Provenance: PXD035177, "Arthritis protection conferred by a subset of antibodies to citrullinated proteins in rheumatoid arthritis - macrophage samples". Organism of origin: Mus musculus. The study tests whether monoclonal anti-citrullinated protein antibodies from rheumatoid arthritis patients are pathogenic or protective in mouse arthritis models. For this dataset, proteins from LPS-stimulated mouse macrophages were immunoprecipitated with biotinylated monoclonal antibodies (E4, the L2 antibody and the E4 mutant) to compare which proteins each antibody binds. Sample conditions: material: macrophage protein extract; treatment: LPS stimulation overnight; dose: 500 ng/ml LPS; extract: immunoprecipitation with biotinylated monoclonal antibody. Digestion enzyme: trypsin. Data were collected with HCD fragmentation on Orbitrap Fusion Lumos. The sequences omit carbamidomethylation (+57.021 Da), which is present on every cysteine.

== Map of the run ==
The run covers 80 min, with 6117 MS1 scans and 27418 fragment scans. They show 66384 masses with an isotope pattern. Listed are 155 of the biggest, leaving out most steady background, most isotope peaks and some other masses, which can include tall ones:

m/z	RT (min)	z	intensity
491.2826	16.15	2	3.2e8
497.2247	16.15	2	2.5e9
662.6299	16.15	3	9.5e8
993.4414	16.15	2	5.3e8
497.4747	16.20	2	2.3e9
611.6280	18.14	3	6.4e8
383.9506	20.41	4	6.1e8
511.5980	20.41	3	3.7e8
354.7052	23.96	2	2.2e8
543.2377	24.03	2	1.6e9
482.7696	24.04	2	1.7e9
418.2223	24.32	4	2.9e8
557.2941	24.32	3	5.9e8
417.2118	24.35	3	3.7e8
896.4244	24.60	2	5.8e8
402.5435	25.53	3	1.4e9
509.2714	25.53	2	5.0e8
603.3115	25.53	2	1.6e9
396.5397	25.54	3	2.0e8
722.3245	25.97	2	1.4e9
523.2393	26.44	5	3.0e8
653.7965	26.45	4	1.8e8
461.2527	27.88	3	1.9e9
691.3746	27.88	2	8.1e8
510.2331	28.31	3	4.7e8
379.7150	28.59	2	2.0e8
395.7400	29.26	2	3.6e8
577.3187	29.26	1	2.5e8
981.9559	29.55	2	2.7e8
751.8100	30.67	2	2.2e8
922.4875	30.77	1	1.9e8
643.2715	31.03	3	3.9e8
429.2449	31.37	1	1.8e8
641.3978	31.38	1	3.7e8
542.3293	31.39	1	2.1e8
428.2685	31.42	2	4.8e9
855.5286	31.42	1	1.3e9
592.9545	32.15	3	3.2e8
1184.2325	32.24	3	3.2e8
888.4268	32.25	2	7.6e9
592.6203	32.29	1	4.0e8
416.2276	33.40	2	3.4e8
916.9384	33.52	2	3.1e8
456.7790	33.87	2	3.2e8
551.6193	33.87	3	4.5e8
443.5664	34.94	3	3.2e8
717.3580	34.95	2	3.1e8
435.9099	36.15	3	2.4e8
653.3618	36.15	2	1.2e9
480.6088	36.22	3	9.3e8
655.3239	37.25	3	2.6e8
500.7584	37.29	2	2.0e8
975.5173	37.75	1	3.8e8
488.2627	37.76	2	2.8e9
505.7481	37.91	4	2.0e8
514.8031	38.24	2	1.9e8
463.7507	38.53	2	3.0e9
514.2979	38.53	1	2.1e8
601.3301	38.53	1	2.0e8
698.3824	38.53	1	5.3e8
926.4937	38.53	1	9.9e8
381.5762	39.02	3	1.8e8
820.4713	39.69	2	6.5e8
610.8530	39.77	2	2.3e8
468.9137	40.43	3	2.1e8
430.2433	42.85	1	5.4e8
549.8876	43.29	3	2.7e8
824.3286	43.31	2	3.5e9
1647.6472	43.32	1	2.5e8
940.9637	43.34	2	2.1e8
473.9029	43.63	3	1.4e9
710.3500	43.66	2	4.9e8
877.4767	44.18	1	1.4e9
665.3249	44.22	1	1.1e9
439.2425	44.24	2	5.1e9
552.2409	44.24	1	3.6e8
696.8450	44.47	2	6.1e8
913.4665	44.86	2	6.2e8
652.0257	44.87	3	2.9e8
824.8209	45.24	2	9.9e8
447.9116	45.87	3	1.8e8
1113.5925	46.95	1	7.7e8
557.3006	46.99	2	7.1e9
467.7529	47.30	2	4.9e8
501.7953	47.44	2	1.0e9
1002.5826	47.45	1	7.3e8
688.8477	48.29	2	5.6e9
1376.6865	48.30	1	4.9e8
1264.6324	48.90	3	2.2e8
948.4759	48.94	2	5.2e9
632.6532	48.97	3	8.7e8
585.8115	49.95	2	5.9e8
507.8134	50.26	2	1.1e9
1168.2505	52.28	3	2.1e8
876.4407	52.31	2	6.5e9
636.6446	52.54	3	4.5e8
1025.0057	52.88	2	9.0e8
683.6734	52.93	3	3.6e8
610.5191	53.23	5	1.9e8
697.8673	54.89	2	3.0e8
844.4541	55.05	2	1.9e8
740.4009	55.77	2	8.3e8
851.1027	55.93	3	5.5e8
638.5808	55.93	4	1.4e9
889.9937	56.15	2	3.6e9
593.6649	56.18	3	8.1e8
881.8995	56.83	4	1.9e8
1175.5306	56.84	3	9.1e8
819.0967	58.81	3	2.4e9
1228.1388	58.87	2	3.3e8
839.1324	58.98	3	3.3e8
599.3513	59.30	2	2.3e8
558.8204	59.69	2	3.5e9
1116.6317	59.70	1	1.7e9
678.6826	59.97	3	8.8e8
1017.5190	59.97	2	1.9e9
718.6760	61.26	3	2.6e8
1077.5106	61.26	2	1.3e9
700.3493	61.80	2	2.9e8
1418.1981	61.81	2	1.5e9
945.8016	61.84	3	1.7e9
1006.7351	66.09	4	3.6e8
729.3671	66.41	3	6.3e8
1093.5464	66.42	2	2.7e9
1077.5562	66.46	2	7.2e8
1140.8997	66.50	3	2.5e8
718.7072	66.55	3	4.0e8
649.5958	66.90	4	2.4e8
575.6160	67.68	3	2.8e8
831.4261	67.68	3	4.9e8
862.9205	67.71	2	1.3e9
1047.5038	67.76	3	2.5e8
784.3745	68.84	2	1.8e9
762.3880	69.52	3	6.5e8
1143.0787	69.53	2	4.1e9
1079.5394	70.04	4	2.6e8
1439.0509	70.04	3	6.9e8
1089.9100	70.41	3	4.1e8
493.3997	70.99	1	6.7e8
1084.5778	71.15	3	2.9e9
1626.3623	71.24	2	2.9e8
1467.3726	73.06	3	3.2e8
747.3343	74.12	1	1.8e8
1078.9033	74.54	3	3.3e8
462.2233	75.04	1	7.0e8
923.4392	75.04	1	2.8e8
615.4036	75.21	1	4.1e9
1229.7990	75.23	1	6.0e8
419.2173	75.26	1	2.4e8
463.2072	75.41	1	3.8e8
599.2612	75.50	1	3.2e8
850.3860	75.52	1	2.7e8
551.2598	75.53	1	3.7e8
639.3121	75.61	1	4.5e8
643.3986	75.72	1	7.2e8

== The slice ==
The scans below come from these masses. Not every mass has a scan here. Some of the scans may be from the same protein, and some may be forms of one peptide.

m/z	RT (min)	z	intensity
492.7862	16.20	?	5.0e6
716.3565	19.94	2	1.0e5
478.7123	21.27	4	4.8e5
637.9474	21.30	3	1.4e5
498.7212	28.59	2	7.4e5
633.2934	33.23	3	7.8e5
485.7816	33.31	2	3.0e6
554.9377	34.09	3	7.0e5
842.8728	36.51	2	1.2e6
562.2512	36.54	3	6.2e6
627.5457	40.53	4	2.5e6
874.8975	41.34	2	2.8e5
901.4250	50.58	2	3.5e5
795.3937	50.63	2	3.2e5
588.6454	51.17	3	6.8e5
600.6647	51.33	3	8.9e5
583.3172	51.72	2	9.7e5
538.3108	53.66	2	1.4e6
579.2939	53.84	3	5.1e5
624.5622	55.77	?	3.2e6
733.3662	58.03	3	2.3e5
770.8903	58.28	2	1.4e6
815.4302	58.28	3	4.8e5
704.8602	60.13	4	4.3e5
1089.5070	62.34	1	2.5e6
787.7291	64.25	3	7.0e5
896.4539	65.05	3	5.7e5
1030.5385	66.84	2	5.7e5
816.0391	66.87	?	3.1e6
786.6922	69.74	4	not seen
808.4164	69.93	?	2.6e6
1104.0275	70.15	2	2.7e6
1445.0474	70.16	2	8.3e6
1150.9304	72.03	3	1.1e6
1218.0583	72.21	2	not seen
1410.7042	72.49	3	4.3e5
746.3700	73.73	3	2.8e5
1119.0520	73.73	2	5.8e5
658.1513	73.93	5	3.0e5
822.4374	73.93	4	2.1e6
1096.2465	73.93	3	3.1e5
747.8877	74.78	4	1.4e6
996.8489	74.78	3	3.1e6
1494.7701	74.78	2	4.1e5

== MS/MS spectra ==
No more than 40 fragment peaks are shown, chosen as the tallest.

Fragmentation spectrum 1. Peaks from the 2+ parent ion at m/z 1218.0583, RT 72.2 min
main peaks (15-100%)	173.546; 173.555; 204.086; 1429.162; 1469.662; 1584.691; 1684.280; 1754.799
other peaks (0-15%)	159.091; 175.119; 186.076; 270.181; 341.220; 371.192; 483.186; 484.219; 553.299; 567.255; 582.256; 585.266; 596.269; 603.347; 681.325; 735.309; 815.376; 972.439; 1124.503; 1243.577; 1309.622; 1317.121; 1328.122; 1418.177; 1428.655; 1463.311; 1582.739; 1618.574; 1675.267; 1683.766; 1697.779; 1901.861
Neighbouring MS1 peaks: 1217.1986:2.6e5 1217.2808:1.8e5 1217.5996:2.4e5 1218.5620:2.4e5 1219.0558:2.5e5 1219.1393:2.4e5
What it could be: {"GVVDYFGLDPEDVDVMMGTFTK": "90%"}
Explained peaks: 1469.662: y13, 1584.691: y14, 1754.799: y16, 815.376: y7, 371.192: b4, 1901.861: y17, 681.325: b6, 1697.779: y15, 483.186: int(DYFG), 553.299: y5, 1243.577: y11

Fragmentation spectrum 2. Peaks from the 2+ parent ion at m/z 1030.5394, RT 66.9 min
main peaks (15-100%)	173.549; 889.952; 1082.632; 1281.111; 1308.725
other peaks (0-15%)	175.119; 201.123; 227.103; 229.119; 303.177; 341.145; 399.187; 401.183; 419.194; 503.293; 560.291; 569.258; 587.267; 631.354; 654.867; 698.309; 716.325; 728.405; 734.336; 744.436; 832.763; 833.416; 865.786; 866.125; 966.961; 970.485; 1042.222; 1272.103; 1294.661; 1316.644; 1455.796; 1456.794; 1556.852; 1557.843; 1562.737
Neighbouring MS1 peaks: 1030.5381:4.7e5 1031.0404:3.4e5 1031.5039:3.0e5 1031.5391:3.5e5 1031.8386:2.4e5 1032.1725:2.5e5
What it could be: {"DLSTSTFPEPQLLQSIQR": "99%"}
Explained peaks: 1308.725: y11, 1082.632: y9, 1456.794: y12 iso1, 1455.796: y12, 734.336: b7-H2O, 201.123: a2, 1557.843: y13 iso1, 631.354: y5, 399.187: b4-H2O, 587.267: b6-H2O, 503.293: y4, 654.867: y11^2, 744.436: y6, 1556.852: y13, 303.177: y2, 229.119: b2, 728.405: y12^2, 175.119: y1, 227.103: int(PE), 1316.644: b12

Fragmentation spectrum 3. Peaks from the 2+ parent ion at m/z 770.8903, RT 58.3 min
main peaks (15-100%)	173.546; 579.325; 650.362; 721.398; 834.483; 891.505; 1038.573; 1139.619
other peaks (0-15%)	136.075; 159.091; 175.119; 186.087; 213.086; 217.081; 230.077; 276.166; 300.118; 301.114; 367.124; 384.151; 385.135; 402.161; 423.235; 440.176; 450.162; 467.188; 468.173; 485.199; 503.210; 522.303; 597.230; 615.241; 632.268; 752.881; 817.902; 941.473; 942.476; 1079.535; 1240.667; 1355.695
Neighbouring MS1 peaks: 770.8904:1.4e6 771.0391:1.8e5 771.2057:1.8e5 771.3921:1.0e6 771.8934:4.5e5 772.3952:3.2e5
What it could be: {"ANDTTFGLAAGVFTR": "99%"}
Explained peaks: 891.505: y9, 1038.573: y10, 721.398: y7, 1139.619: y11, 650.362: y6, 579.325: y5, 834.483: y8, 1240.667: y12, 301.114: b3, 423.235: y3, 485.199: b5-H2O, 186.087: b2, 1355.695: y13, 402.161: b4, 384.151: b4-H2O, 385.135: b4-NH3, 175.119: y1, 217.081: int(DT), 522.303: y4, 276.166: y2, 503.210: b5, 230.077: int(ND), 632.268: b6-H2O

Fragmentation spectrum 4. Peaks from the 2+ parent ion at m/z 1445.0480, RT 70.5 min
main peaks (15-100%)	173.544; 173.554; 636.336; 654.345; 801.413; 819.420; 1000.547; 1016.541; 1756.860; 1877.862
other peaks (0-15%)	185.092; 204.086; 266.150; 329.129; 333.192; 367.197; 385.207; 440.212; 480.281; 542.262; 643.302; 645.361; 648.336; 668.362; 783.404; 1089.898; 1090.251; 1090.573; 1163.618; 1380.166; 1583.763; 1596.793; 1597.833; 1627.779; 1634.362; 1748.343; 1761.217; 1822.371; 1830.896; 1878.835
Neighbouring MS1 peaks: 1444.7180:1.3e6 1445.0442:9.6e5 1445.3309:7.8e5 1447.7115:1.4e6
What it could be: no reliable match

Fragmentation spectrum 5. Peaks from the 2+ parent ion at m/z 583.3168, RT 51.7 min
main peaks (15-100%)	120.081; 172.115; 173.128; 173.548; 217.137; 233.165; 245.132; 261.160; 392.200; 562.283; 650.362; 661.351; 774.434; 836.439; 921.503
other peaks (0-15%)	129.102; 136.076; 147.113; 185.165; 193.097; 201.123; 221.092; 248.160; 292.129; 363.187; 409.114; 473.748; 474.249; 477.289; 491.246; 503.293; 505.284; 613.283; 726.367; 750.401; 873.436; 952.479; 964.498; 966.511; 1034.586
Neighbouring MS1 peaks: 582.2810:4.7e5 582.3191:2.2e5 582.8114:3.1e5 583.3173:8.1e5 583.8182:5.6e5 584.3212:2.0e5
What it could be: {"MLFLVAQDTK": "99%"}
Explained peaks: 217.137: a2, 921.503: y8, 661.351: y6, 774.434: y7, 562.283: y5, 245.132: b2, 392.200: b3, 120.081: F immonium, 233.165: int(LF-CO), 261.160: int(LF), 248.160: y2, 1034.586: y9, 491.246: y4, 363.187: y3, 129.102: y1-H2O, 477.289: a4, 505.284: b4, 147.113: y1

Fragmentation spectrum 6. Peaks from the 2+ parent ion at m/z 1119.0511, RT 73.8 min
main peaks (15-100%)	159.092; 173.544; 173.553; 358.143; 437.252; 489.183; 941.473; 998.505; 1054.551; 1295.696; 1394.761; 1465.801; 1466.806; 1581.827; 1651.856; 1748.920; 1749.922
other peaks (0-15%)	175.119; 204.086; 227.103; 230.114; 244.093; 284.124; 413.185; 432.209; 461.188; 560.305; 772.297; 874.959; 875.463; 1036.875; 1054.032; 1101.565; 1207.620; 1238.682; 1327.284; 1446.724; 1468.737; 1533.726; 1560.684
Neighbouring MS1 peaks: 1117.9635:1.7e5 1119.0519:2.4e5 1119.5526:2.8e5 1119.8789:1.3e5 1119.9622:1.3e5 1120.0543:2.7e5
What it could be: {"MPEMPADAVGALLFLEDYVR": "99%"}
Explained peaks: 1749.922: y16 iso1, 358.143: b3, 1748.920: y16, 1295.696: y11, 489.183: b4, 1054.551: y8, 1394.761: y12, 1466.806: y13 iso1, 941.473: y7, 1465.801: y13, 1651.856: y15, 437.252: y3, 227.103: int(PE), 772.297: b7, 461.188: a4, 875.463: y16^2 iso1, 284.124: int(PAD), 175.119: y1, 1238.682: y10, 874.959: y16^2

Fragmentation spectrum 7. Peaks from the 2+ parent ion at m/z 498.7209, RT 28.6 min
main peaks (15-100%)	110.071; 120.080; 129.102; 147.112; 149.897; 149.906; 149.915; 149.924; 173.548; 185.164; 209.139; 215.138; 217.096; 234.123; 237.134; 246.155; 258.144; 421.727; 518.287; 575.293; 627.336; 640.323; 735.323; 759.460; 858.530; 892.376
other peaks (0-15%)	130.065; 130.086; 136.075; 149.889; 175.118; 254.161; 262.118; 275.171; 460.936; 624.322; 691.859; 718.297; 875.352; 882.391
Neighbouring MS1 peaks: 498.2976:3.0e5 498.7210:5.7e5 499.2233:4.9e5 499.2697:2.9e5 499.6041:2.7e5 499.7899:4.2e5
What it could be: {"NFCNWQK": "99%"}
Explained peaks: 735.323: y5, 234.123: a2, 120.080: F immonium, 147.112: y1, 129.102: y1-H2O, 575.293: y4, 258.144: y2-NH3, 130.086: y1-NH3, 275.171: y2, 262.118: b2, 718.297: y5-NH3, 882.391: y6

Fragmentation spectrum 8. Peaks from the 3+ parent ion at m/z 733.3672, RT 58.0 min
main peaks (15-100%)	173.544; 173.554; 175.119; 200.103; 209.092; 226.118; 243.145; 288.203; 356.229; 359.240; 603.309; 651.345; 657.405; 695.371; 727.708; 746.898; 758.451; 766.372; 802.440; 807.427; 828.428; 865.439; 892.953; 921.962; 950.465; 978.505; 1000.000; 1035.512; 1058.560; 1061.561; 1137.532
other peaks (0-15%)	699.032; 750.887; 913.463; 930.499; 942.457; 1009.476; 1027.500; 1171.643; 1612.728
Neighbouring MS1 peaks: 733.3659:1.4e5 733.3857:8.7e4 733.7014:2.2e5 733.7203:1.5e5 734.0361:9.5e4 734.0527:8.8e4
What it could be: {"GAAVDEYFRQPVVDTFDIR": "99%"}
Explained peaks: 950.465: y15^2, 288.203: y2, 865.439: y7, 1000.000: y16^2, 200.103: b3, 892.953: y14^2, 828.428: y13^2, 651.345: y5, 226.118: int(QP), 766.372: y6, 1137.532: b10, 1061.561: y9, 746.898: y12^2, 175.119: y1, 1035.512: y17^2, 1009.476: b9

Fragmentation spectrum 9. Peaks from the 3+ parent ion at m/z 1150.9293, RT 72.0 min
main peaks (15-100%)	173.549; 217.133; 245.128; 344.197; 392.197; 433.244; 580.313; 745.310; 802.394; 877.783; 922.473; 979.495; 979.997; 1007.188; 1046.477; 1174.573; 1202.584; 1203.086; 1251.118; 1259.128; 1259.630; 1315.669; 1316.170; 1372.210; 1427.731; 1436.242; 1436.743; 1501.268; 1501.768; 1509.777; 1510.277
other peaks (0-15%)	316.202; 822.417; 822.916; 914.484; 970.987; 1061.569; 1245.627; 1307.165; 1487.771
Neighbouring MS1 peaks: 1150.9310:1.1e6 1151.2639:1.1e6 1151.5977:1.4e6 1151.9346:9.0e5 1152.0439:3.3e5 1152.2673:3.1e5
What it could be: {"QSREEDTSLKLENLSLNPYEGLLLQFPFVA": "90%"}
Explained peaks: 433.244: y4, 1510.277: b26^2 iso1, 1259.630: b22^2 iso1, 979.997: b17^2 iso1, 344.197: int(PFV), 1203.086: b21^2 iso1, 1501.768: b26-NH3^2 iso1, 1316.170: b23^2 iso1, 580.313: y5, 979.495: b17^2, 1174.573: b10, 1046.477: b9, 1202.584: b21^2, 1427.731: b25-NH3^2, 1509.777: b26^2, 1501.268: b26-NH3^2, 1259.128: b22^2, 1436.242: b25^2, 1372.210: b24^2, 745.310: b6, 1315.669: b23^2, 392.197: int(FPF), 922.473: b16^2, 970.987: b17-NH3^2, 822.916: b14^2 iso1, 822.417: b14^2, 1307.165: b23-NH3^2

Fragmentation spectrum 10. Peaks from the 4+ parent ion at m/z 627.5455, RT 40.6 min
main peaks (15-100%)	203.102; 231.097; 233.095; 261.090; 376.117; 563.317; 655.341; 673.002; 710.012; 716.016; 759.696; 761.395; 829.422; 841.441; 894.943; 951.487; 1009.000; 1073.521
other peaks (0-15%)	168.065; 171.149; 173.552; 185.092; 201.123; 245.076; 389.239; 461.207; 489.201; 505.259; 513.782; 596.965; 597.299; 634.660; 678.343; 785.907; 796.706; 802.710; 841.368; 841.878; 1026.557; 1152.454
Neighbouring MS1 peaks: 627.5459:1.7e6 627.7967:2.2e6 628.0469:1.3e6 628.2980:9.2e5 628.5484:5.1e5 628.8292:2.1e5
What it could be: {"TEMEDLMSSKDDVGKSVHELEK": "99%"}
Explained peaks: 203.102: a2, 759.696: y20^3, 231.097: b2, 829.422: y15^2, 894.943: y16^2, 1009.000: y18^2, 376.117: int(MED), 716.016: y19^3, 841.441: y7, 563.317: y10^2, 1073.521: y19^2, 233.095: int(EM-CO), 673.002: y18^3, 261.090: int(EM), 951.487: y17^2, 655.341: y5, 785.907: y14^2, 1026.557: y9, 634.660: y17^3, 489.201: int(MEDL), 513.782: y9^2, 597.299: y16^3 iso1, 802.710: y21^3, 596.965: y16^3, 389.239: y3, 678.343: y12^2, 245.076: int(ED)

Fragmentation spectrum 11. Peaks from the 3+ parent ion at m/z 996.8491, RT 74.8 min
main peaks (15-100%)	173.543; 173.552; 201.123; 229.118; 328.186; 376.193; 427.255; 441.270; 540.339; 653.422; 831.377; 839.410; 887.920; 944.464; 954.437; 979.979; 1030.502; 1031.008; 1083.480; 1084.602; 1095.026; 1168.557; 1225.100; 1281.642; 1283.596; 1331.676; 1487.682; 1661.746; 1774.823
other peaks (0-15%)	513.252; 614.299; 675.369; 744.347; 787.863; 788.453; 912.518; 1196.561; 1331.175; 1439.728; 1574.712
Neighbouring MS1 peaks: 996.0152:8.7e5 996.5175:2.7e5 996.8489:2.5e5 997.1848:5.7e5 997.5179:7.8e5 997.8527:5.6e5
What it could be: {"DLVVLLFETALLSSGFSLEDPQTHSNR": "99%"}
Explained peaks: 839.410: y7, 328.186: b3, 1168.557: y21^2, 427.255: b4, 229.118: b2, 540.339: b5, 1661.746: y15, 1225.100: y22^2, 201.123: a2, 1281.642: y23^2, 831.377: y15^2, 1331.676: y24^2 iso1, 1031.008: y19^2 iso1, 954.437: y8, 1095.026: y20^2, 944.464: y17^2, 887.920: y16^2, 1283.596: y11, 1083.480: y9, 979.979: y18^2, 653.422: b6, 1774.823: y16, 376.193: y3, 1487.682: y13, 1030.502: y19^2, 1574.712: y14, 787.863: y14^2, 1196.561: y10, 1331.175: y24^2, 513.252: y4, 614.299: y5, 744.347: y13^2

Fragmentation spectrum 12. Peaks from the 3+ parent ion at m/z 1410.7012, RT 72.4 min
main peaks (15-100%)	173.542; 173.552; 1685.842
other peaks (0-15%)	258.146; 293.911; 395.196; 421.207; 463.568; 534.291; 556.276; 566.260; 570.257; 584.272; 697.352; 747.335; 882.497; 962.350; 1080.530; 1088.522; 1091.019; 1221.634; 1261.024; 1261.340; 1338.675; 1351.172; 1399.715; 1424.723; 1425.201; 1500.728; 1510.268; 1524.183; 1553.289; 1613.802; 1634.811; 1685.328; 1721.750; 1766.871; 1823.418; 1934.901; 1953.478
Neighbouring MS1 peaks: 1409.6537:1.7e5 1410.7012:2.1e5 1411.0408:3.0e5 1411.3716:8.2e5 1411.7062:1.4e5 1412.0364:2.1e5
What it could be: {"YYSGLIYTYSGLFCVVINPYKNLPIYSEEIVEMYK selected as M+1": "90%"}
Explained peaks: 1685.842: y28^2 iso1, 556.276: a5, 1766.871: y29^2, 584.272: b5, 421.207: int(YSGL), 1500.728: y12, 697.352: b6, 1685.328: y28^2, 1553.289: y26^2, 1823.418: y30^2, 1424.723: y23^2, 1634.811: y27^2, 1351.172: y22^2, 566.260: b5-H2O, 258.146: int(SGL), 1221.634: y20^2, 1613.802: y13, 570.257: y4

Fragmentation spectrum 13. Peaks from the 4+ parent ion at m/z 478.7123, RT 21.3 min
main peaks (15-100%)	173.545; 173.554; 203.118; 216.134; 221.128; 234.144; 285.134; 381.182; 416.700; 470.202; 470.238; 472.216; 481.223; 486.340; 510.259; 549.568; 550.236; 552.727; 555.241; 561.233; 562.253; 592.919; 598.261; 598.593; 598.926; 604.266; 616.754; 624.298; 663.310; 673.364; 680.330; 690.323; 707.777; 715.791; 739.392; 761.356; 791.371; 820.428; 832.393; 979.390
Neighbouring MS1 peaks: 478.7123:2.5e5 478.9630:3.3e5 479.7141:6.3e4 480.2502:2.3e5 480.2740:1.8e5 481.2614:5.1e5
What it could be: {"TFREEQCEAHNEFSK": "99%"}
Explained peaks: 221.128: a2, 604.266: y14^3, 624.298: y5, 234.144: y2, 381.182: y6^2, 555.241: y13^3, 416.700: y7^2, 761.356: y6, 663.310: b5, 561.233: y9^2, 472.216: y8-H2O^2, 616.754: y10-NH3^2, 791.371: b6, 832.393: y7, 216.134: y2-H2O, 203.118: b3^2, 552.727: y9-NH3^2, 510.259: y4, 481.223: y8^2

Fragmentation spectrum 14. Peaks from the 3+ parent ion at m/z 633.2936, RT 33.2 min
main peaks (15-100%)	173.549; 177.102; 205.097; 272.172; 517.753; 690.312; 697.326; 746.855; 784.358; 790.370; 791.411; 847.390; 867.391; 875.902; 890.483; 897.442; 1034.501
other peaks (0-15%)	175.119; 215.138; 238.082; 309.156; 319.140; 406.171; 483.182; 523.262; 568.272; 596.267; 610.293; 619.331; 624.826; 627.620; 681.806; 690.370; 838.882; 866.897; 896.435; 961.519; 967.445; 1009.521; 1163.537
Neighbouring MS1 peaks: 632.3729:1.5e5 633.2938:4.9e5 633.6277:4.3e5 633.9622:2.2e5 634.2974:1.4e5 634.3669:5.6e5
What it could be: {"FGNSLDTEHISSSGQYR": "99%"}
Explained peaks: 784.358: y7, 875.902: y16^2, 897.442: y8, 690.312: y12^2, 847.390: y15^2, 867.391: y16-NH3^2, 790.370: y14^2, 1034.501: y9, 746.855: y13^2, 517.753: y9^2, 205.097: b2, 697.326: y6, 177.102: a2, 838.882: y15-NH3^2, 866.897: y16-H2O^2, 1163.537: y10, 319.140: b3, 175.119: y1, 610.293: y5, 483.182: int(DTEH), 523.262: y4, 627.620: p-NH3^3, 406.171: b4

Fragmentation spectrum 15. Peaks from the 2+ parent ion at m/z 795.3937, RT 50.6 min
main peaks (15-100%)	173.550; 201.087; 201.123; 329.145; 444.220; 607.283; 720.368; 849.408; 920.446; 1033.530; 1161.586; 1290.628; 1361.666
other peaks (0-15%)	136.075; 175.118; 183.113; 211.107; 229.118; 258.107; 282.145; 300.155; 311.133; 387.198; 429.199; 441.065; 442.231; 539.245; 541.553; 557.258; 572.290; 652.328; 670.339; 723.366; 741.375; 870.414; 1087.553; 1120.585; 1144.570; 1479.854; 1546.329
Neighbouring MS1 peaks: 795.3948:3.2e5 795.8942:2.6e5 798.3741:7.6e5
What it could be: {"EVAEQLAEIYGPDR": "99%"}
Explained peaks: 920.446: y8, 1033.530: y9, 444.220: y4, 607.283: y5, 849.408: y7, 1161.586: y10, 720.368: y6, 201.123: a2, 1361.666: y12, 201.087: int(AE), 1290.628: y11, 329.145: int(AEQ), 175.118: y1, 229.118: b2, 557.258: b5, 387.198: y3, 652.328: b6-H2O, 670.339: b6, 300.155: b3, 282.145: b3-H2O, 539.245: b5-H2O, 442.231: int(AEQL), 1144.570: y10-NH3, 136.075: Y immonium, 572.290: y10-H2O^2, 311.133: int(AEQ-H2O), 741.375: b7, 211.107: b2-H2O, 870.414: b8, 429.199: b4, 723.366: b7-H2O, 258.107: int(EQ)

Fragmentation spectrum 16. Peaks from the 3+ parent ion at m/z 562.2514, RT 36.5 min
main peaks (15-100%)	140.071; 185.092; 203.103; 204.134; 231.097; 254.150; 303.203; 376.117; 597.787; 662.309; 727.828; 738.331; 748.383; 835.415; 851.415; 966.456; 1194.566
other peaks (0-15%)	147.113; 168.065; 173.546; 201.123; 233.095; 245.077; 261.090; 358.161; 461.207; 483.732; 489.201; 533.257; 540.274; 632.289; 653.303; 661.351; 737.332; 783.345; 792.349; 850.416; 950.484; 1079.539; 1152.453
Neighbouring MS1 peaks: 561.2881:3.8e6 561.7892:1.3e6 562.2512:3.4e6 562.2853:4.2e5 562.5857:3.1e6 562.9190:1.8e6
Compared with scan 10, this peptide measures about 822.42 Da lighter. Recurring here: scan 10's b2. Shifted by that mass, divided by the ion's charge: that scan's y9 to 204.134 (y2 here), y16^2 to 483.732 (y9^2 here), y17^2 to 540.274 (y10^2 here), y18^2 to 597.787 (y11^2 here), y19^2 to 662.309 (y12^2 here).
What it could be: {"TEMEDLMSSKDDVGK": "99%"}
Explained peaks: 203.103: a2, 727.828: y13^2, 835.415: y8, 231.097: b2, 966.456: y9, 376.117: int(MED), 662.309: y12^2, 303.203: y3, 204.134: y2, 597.787: y11^2, 748.383: y7, 1194.566: y11, 233.095: int(EM-CO), 261.090: int(EM), 653.303: y12-H2O^2, 540.274: y10^2, 489.201: int(MEDL), 1079.539: y10, 147.113: y1, 792.349: y14^2, 533.257: y5, 483.732: y9^2, 358.161: int(EDL), 661.351: y6, 783.345: y14-H2O^2, 245.077: int(ED)

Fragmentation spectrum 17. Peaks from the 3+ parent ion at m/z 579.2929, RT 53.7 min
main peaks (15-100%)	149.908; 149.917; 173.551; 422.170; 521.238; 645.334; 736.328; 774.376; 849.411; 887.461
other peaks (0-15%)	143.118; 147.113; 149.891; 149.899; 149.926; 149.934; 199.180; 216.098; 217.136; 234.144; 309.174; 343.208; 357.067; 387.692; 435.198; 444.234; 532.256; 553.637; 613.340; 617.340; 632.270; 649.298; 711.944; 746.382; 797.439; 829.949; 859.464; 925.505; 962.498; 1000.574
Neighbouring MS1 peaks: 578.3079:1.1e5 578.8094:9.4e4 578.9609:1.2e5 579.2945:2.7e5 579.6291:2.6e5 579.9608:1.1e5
What it could be: {"YRDPLEIISQVCDK": "99%"}
Explained peaks: 774.376: b6, 736.328: y6, 887.461: b7, 849.411: y7, 422.170: y3, 521.238: y4, 645.334: b5, 649.298: y5, 632.270: y5-NH3, 532.256: b4, 746.382: a6, 435.198: b3, 387.692: b6^2, 617.340: a5, 216.098: int(SQ), 962.498: y8, 444.234: b7^2, 147.113: y1, 859.464: a7

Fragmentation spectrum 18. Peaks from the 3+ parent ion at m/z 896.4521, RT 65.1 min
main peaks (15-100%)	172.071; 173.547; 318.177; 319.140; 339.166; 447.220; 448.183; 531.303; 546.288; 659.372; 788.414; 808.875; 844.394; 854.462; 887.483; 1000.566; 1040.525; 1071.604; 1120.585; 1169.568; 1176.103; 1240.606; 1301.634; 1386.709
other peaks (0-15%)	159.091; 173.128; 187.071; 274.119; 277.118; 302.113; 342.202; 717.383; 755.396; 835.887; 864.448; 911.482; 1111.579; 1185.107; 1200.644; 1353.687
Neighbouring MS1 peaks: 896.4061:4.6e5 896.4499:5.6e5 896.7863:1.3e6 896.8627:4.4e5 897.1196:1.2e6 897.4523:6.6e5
What it could be: {"NGFEPASLKEEVGEEAIVELVENGK": "99%"}
Explained peaks: 887.483: y8, 319.140: b3, 1120.585: y21^2, 788.414: y7, 448.183: b4, 1000.566: y9, 546.288: y5, 659.372: y6, 447.220: y4, 844.394: b16^2, 1386.709: y13, 1071.604: y10, 318.177: y3, 172.071: b2, 808.875: b15^2, 1301.634: b12, 1176.103: y22-H2O^2, 1200.644: y11, 277.118: int(FE), 1185.107: y22^2, 1111.579: y21-H2O^2, 302.113: b3-NH3, 342.202: int(IVE), 835.887: b16-NH3^2, 187.071: int(GE)

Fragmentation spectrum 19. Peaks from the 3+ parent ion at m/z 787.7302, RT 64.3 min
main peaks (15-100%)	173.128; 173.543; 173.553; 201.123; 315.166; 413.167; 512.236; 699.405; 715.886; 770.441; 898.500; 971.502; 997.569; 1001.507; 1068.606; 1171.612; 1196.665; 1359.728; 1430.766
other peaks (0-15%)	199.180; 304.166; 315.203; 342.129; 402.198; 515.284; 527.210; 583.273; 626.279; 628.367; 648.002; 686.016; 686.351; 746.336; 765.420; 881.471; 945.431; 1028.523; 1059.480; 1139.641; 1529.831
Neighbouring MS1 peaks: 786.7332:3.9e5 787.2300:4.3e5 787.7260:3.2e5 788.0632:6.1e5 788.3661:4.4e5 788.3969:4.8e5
What it could be: {"QICLLSGRELSTWGWGGVDNI": "20%", "LAKEQGATVLCGGEVYVPEDPK selected as M+1": "10%"}
More than one peptide fits the precursor and some of the fragments.
Explained peaks for the leading candidate: 971.502: y18-H2O^2

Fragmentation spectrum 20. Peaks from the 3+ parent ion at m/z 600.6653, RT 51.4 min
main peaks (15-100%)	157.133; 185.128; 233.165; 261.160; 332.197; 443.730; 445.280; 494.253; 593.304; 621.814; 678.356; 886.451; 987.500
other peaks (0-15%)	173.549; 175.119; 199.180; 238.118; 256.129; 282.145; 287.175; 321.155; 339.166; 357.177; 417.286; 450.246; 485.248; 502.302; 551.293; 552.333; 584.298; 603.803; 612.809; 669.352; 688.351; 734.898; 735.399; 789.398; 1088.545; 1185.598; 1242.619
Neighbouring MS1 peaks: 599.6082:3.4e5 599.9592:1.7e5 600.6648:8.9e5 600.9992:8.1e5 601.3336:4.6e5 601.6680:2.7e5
What it could be: {"ALFIIGPTTPTHTGAFR": "99%"}
Explained peaks: 886.451: y8, 621.814: y12^2, 332.197: b3, 678.356: y13^2, 593.304: y11^2, 185.128: b2, 233.165: int(LF-CO), 445.280: b4, 157.133: a2, 261.160: int(LF), 987.500: y9, 494.253: y9^2, 443.730: y8^2, 612.809: y12-H2O^2, 1242.619: y12, 417.286: a4, 1088.545: y10, 551.293: y5, 485.248: y9-H2O^2, 238.118: int(GPT-H2O), 688.351: y6, 789.398: y7, 1185.598: y11, 450.246: y4, 256.129: int(GPT), 669.352: y13-H2O^2, 175.119: y1, 735.399: y14^2 iso1, 584.298: y11-H2O^2, 734.898: y14^2, 357.177: int(GPTT)

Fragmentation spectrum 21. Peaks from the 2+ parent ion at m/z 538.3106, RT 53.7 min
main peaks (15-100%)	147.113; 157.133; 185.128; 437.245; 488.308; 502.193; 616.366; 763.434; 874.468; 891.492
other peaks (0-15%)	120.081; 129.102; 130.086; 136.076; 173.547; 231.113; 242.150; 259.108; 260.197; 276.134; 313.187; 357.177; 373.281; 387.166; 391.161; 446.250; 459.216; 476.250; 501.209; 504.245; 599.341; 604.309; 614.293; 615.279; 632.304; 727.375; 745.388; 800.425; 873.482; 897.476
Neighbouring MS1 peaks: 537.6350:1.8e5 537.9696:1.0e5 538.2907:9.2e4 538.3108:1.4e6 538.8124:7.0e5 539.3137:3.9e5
What it could be: {"ALQFQDLIK": "99%"}
Explained peaks: 157.133: a2, 763.434: y6, 891.492: y7, 874.468: y7-NH3, 437.245: y7-H2O^2, 185.128: b2, 616.366: y5, 147.113: y1, 488.308: y4, 313.187: b3, 260.197: y2, 873.482: y7-H2O, 504.245: int(FQDL), 599.341: y5-NH3, 373.281: y3, 242.150: int(LQ), 130.086: y1-NH3, 391.161: int(FQD), 129.102: y1-H2O, 120.081: F immonium, 276.134: int(QF), 357.177: int(QDL), 446.250: y7^2

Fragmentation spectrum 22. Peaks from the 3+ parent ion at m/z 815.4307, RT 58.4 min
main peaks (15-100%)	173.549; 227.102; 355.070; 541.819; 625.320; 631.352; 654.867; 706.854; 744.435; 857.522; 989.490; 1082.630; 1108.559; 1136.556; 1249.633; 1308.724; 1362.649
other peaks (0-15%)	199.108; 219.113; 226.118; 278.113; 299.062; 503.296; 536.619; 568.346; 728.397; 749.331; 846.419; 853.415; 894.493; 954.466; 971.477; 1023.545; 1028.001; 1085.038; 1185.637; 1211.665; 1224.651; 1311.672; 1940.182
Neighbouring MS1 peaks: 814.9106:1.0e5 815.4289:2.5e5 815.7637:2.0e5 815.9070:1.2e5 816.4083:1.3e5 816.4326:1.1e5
Relative to scan 2, the neutral mass is about 384.21 Da heavier. The peaks in common include scan 2's y4, y5, y6, y9, y11, y11^2 and y12^2.
What it could be: {"LDRDLSTSTFPEPQLLQSIQR": "90%"}
Explained peaks: 541.819: y9^2, 1082.630: y9, 1308.724: y11, 1136.556: b10, 1362.649: b12, 989.490: b9, 631.352: y5, 857.522: y7, 654.867: y11^2, 227.102: int(PE), 744.435: y6, 1108.559: a10, 971.477: b9-H2O, 199.108: int(PE-CO), 226.118: int(PQ), 728.397: y12^2, 1211.665: y10, 503.296: y4

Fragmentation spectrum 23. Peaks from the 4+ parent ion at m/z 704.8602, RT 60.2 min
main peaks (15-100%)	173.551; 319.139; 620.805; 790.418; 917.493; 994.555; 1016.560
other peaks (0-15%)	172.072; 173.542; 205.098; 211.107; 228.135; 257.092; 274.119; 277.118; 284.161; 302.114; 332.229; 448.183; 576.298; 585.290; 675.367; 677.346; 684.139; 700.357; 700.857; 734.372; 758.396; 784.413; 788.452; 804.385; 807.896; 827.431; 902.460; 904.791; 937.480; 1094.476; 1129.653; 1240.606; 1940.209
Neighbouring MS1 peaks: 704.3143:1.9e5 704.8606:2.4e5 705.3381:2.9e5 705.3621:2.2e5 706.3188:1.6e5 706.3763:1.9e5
Relative to scan 18, this peptide measures about 129.08 Da heavier. The peaks in common include that scan's b2, b3 and b4. Moved by the same mass: scan 18's y4 to 576.298 (y5 here), y5 to 675.367 (y6 here), y6 to 788.452 (y7 here), y7 to 917.493 (y8 here), y8 to 1016.560 (y9 here).
What it could be: {"NGFEPASLKEEVGEEAIVELVEN[Deamidated]GKK": "90%"}
Explained peaks: 790.418: y22^3, 917.493: y8, 1016.560: y9, 319.139: b3, 675.367: y6, 788.452: y7, 448.183: b4, 576.298: y5, 172.072: b2, 758.396: y14^2, 332.229: y3, 302.114: b3-NH3, 1129.653: y10, 277.118: int(FE), 205.098: int(GF), 700.357: p-H2O^4

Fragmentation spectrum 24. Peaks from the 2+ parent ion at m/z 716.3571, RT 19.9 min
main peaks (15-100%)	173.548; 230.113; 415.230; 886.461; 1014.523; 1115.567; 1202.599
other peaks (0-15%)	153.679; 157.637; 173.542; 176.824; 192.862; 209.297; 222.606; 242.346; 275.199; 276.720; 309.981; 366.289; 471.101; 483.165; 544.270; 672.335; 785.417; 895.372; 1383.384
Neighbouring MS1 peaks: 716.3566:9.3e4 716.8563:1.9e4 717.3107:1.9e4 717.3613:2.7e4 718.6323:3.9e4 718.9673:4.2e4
What it could be: {"TQSTQTLQEPGNK": "99%"}
Explained peaks: 415.230: y4, 230.113: b2, 1202.599: y11, 1115.567: y10, 1014.523: y9, 886.461: y8, 785.417: y7, 672.335: y6, 544.270: y5

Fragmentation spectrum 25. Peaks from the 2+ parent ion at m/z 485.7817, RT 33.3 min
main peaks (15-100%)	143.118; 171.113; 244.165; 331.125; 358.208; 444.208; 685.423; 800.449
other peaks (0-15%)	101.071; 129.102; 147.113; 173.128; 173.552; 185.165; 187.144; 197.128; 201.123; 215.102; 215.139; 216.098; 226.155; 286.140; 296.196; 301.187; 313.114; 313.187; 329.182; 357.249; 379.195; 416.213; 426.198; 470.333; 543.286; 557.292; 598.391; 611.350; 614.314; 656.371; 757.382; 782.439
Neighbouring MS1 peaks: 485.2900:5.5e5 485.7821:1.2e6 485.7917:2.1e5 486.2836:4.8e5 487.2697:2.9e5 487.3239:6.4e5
What it could be: {"DINTLGPLK": "40%"}
Explained peaks: 444.208: b4, 357.249: y3, 557.292: b5, 147.113: y1, 129.102: y1-H2O, 426.198: b4-H2O, 416.213: a4, 614.314: b6, 201.123: a2

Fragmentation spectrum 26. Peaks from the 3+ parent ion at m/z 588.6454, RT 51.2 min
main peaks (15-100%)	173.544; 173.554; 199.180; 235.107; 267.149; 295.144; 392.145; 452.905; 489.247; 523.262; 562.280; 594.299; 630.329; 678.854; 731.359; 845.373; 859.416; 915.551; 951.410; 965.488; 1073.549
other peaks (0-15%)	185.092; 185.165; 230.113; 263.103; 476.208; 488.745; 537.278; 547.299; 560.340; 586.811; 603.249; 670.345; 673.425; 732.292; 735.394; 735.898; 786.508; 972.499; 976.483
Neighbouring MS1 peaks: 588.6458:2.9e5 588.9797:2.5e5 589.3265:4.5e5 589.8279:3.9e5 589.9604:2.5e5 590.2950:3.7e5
What it could be: {"FFIPSVTLQHAGQYR": "99%"}
Explained peaks: 678.854: y12^2, 267.149: a2, 295.144: b2, 731.359: y6, 859.416: y7, 630.329: y11^2, 1073.549: y9, 594.299: y5, 452.905: y12^3, 523.262: y4, 735.898: y13^2 iso1, 972.499: y8, 735.394: y13^2, 185.092: int(PS), 670.345: y12-NH3^2, 586.811: y10^2, 537.278: y9^2

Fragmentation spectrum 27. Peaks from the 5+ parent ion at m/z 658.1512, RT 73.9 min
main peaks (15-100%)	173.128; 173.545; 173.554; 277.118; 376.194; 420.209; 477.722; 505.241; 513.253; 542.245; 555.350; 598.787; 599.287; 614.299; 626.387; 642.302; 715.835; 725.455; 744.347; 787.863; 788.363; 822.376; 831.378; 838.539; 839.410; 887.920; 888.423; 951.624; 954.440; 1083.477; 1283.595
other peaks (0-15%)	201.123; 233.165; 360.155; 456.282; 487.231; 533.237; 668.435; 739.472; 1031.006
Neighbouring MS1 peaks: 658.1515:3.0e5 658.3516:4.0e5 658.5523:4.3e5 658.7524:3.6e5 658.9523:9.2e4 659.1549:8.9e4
Against scan 11, this peptide measures about 298.19 Da heavier. Shared peaks include that scan's y7, y8, y9, y11, y13^2, y14^2, y15^2 and y16^2. Moved by the same mass: that scan's b3 to 626.387 (b6 here), b4 to 725.455 (b7 here), b5 to 838.539 (b8 here), b6 to 951.624 (b9 here).
What it could be: {"AVKDLVVLLFETALLSSGFSLEDPQTHSNR": "99%"}
Explained peaks: 839.410: y7, 642.302: y11^2, 838.539: b8, 725.455: b7, 831.378: y15^2, 420.209: y7^2, 626.387: b6, 744.347: y13^2, 888.423: y16^2 iso1, 788.363: y14^2 iso1, 954.440: y8, 542.245: y9^2, 787.863: y14^2, 1083.477: y9, 951.624: b9, 887.920: y16^2, 513.253: y4, 477.722: y8^2, 715.835: y12^2, 599.287: y10^2 iso1, 614.299: y5, 277.118: int(FE), 376.194: y3, 598.787: y10^2, 173.128: int(LS-CO), 1283.595: y11, 533.237: y9-H2O^2, 201.123: int(LS), 456.282: int(VKDL)

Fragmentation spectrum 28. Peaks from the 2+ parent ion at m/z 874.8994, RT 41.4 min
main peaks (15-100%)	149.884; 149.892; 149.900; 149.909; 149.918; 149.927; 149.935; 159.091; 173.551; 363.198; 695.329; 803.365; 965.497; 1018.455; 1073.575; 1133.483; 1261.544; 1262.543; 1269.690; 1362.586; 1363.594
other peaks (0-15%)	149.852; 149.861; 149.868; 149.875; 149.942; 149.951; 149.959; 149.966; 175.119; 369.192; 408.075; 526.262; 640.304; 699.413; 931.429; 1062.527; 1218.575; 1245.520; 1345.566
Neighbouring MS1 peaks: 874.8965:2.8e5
What it could be: {"LSWTQDSQYNYSTR": "99%"}
Explained peaks: 159.091: W immonium, 1133.483: y9, 1363.594: y11 iso1, 1262.543: y10 iso1, 1362.586: y11, 1018.455: y8, 1261.544: y10, 803.365: y6, 363.198: y3, 931.429: y7, 640.304: y5, 526.262: y4, 1345.566: y11-NH3, 369.192: b3-H2O, 175.119: y1

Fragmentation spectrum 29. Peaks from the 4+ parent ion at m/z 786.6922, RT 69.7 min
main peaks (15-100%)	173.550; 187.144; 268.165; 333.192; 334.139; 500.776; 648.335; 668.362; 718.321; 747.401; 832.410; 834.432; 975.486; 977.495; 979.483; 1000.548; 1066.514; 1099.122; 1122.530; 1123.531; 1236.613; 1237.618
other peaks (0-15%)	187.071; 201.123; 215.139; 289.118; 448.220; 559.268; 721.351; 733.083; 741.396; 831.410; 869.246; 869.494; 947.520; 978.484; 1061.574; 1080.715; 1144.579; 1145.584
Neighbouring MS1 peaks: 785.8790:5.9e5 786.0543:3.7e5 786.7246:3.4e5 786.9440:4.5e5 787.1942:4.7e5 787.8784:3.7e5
What it could be: {"QDKYSVLLPTYNERENLPLIVWLLVK": "60%"}
Explained peaks: 1099.122: y18^2, 834.432: b7, 733.083: y18^3, 721.351: b6, 1080.715: y9, 947.520: b8

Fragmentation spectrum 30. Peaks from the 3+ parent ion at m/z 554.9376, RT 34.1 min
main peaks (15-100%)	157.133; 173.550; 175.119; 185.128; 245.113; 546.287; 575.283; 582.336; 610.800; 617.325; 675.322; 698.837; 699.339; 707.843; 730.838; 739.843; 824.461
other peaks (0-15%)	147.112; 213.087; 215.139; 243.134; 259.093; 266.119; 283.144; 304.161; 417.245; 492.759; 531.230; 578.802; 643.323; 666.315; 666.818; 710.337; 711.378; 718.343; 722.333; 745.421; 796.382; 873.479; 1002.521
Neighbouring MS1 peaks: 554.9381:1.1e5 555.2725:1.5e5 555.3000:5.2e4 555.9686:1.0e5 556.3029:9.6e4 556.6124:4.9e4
What it could be: {"ALEEAM[Oxidation]EQKAELER": "99%"}
Explained peaks: 739.843: y12^2, 157.133: a2, 707.843: y12-CH4SO^2, 675.322: y11^2, 730.838: y12-H2O^2, 185.128: b2, 610.800: y10^2, 617.325: y5, 546.287: y4, 575.283: y9^2, 175.119: y1, 873.479: y7, 745.421: y6, 643.323: y11-CH4SO^2, 578.802: y10-CH4SO^2, 1002.521: y8, 666.818: y11-H2O^2 iso1, 666.315: y11-H2O^2, 417.245: y3, 215.139: int(LE-CO), 304.161: y2, 492.759: y8-H2O^2, 243.134: int(LE), 259.093: int(EE), 796.382: y13^2

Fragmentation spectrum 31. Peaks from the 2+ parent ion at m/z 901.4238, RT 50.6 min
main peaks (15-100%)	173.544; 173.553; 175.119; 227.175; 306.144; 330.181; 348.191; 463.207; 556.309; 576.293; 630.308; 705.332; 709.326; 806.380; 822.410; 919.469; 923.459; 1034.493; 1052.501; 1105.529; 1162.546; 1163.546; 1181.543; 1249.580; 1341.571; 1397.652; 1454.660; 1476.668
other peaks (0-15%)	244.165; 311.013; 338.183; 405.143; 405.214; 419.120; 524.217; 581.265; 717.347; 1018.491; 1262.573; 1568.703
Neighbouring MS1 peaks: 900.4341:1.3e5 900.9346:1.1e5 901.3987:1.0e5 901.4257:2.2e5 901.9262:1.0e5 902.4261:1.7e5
What it could be: {"VTFLCEETIGANEYR": "99%"}
Explained peaks: 1341.571: y11, 709.326: y6, 1181.543: y10, 330.181: b3-H2O, 1052.501: y9, 923.459: y8, 1454.660: y12, 1034.493: y9-H2O, 822.410: y7, 175.119: y1, 348.191: b3, 419.120: int(CEE), 338.183: y2, 581.265: y4

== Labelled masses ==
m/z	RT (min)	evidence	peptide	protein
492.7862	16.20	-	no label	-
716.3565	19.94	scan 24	TQSTQTLQEPGNK	Pirb
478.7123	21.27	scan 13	TFREEQCEAHNEFSK	Adamts1
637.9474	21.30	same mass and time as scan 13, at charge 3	TFREEQCEAHNEFSK	Adamts1
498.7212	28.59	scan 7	NFCNWQK	Adamts1
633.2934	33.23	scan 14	FGNSLDTEHISSSGQYR	Pirb
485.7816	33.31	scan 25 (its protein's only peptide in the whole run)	DINTLGPLK (only a guess)	Lamp-1, if the peptide is right (rests on one peptide)
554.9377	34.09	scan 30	ALEEAM[Oxidation]EQKAELER	Myh9
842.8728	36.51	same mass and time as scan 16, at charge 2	TEMEDLMSSKDDVGK	Myh9
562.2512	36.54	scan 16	TEMEDLMSSKDDVGK	Myh9
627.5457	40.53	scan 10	TEMEDLMSSKDDVGKSVHELEK	Myh9
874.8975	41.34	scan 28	LSWTQDSQYNYSTR	Pirb
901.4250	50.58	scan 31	VTFLCEETIGANEYR	Pirb
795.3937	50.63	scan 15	EVAEQLAEIYGPDR	Dpm1
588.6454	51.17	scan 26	FFIPSVTLQHAGQYR	Pirb
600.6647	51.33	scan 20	ALFIIGPTTPTHTGAFR	Pirb
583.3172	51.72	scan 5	MLFLVAQDTK	Irgm1
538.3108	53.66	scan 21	ALQFQDLIK	Igtp
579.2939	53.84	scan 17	YRDPLEIISQVCDK	Igtp
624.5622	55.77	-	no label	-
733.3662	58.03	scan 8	GAAVDEYFRQPVVDTFDIR	Carm1
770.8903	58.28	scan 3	ANDTTFGLAAGVFTR	Aldh9a1
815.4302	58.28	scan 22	LDRDLSTSTFPEPQLLQSIQR	Igtp (or a close relative)
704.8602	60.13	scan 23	NGFEPASLKEEVGEEAIVELVEN[Deamidated]GKK	Myh9
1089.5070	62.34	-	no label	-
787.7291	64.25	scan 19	QICLLSGRELSTWGWGGVDNI (only a guess)	-
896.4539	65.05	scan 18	NGFEPASLKEEVGEEAIVELVENGK	Myh9
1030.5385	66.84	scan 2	DLSTSTFPEPQLLQSIQR	Igtp (or a close relative)
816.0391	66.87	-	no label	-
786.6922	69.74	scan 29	QDKYSVLLPTYNERENLPLIVWLLVK (uncertain)	Dpm1, if the peptide is right
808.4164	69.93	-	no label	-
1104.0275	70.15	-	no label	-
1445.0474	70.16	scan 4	no label	-
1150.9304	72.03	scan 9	QSREEDTSLKLENLSLNPYEGLLLQFPFVA	Slc3a2
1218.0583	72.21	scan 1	GVVDYFGLDPEDVDVMMGTFTK	Sptlc2
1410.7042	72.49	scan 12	YYSGLIYTYSGLFCVVINPYKNLPIYSEEIVEMYK selected as M+1	Myh9
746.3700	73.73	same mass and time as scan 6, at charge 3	MPEMPADAVGALLFLEDYVR	Washc5
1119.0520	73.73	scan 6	MPEMPADAVGALLFLEDYVR	Washc5
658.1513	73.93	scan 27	AVKDLVVLLFETALLSSGFSLEDPQTHSNR	Hsp90ab1
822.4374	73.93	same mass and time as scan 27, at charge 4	AVKDLVVLLFETALLSSGFSLEDPQTHSNR	Hsp90ab1
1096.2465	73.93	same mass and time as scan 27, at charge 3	AVKDLVVLLFETALLSSGFSLEDPQTHSNR	Hsp90ab1
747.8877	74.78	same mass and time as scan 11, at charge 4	DLVVLLFETALLSSGFSLEDPQTHSNR	Hsp90ab1
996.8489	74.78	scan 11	DLVVLLFETALLSSGFSLEDPQTHSNR	Hsp90ab1
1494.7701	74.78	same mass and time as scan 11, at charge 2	DLVVLLFETALLSSGFSLEDPQTHSNR	Hsp90ab1

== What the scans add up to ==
- Scans 2, 17, 21 and 22: 4 peptides of Immunity-related GTPase family M protein 3 (Igtp, Q9DCE9). These scans cover residues 201-221, 266-279 and 345-353 of its 423 residues. 2 of the peptides could also come from a close relative.
- Scans 7 and 13: 2 peptides of A disintegrin and metalloproteinase with thrombospondin motifs 1 (Adamts1, Q3U0I4). These scans cover residues 332-338 and 621-635 of its 968 residues.
- Scans 10, 12, 16, 18, 23 and 30: 6 peptides of Myosin-9 (Myh9, Q8VDD5). These scans cover residues 39-64, 105-139, 1484-1497 and 1504-1525 of its 1960 residues.
- Scans 11 and 27: 2 peptides of Heat shock protein HSP 90-beta (Hsp90ab1, P11499). These scans cover residues 650-679 of its 724 residues.
- Scans 14, 20, 24, 26, 28 and 31: 6 peptides of Paired immunoglobulin-like receptor B (Pirb, P97484). These scans cover residues 45-59, 163-176, 265-277, 280-294 and 361-394 of its 841 residues.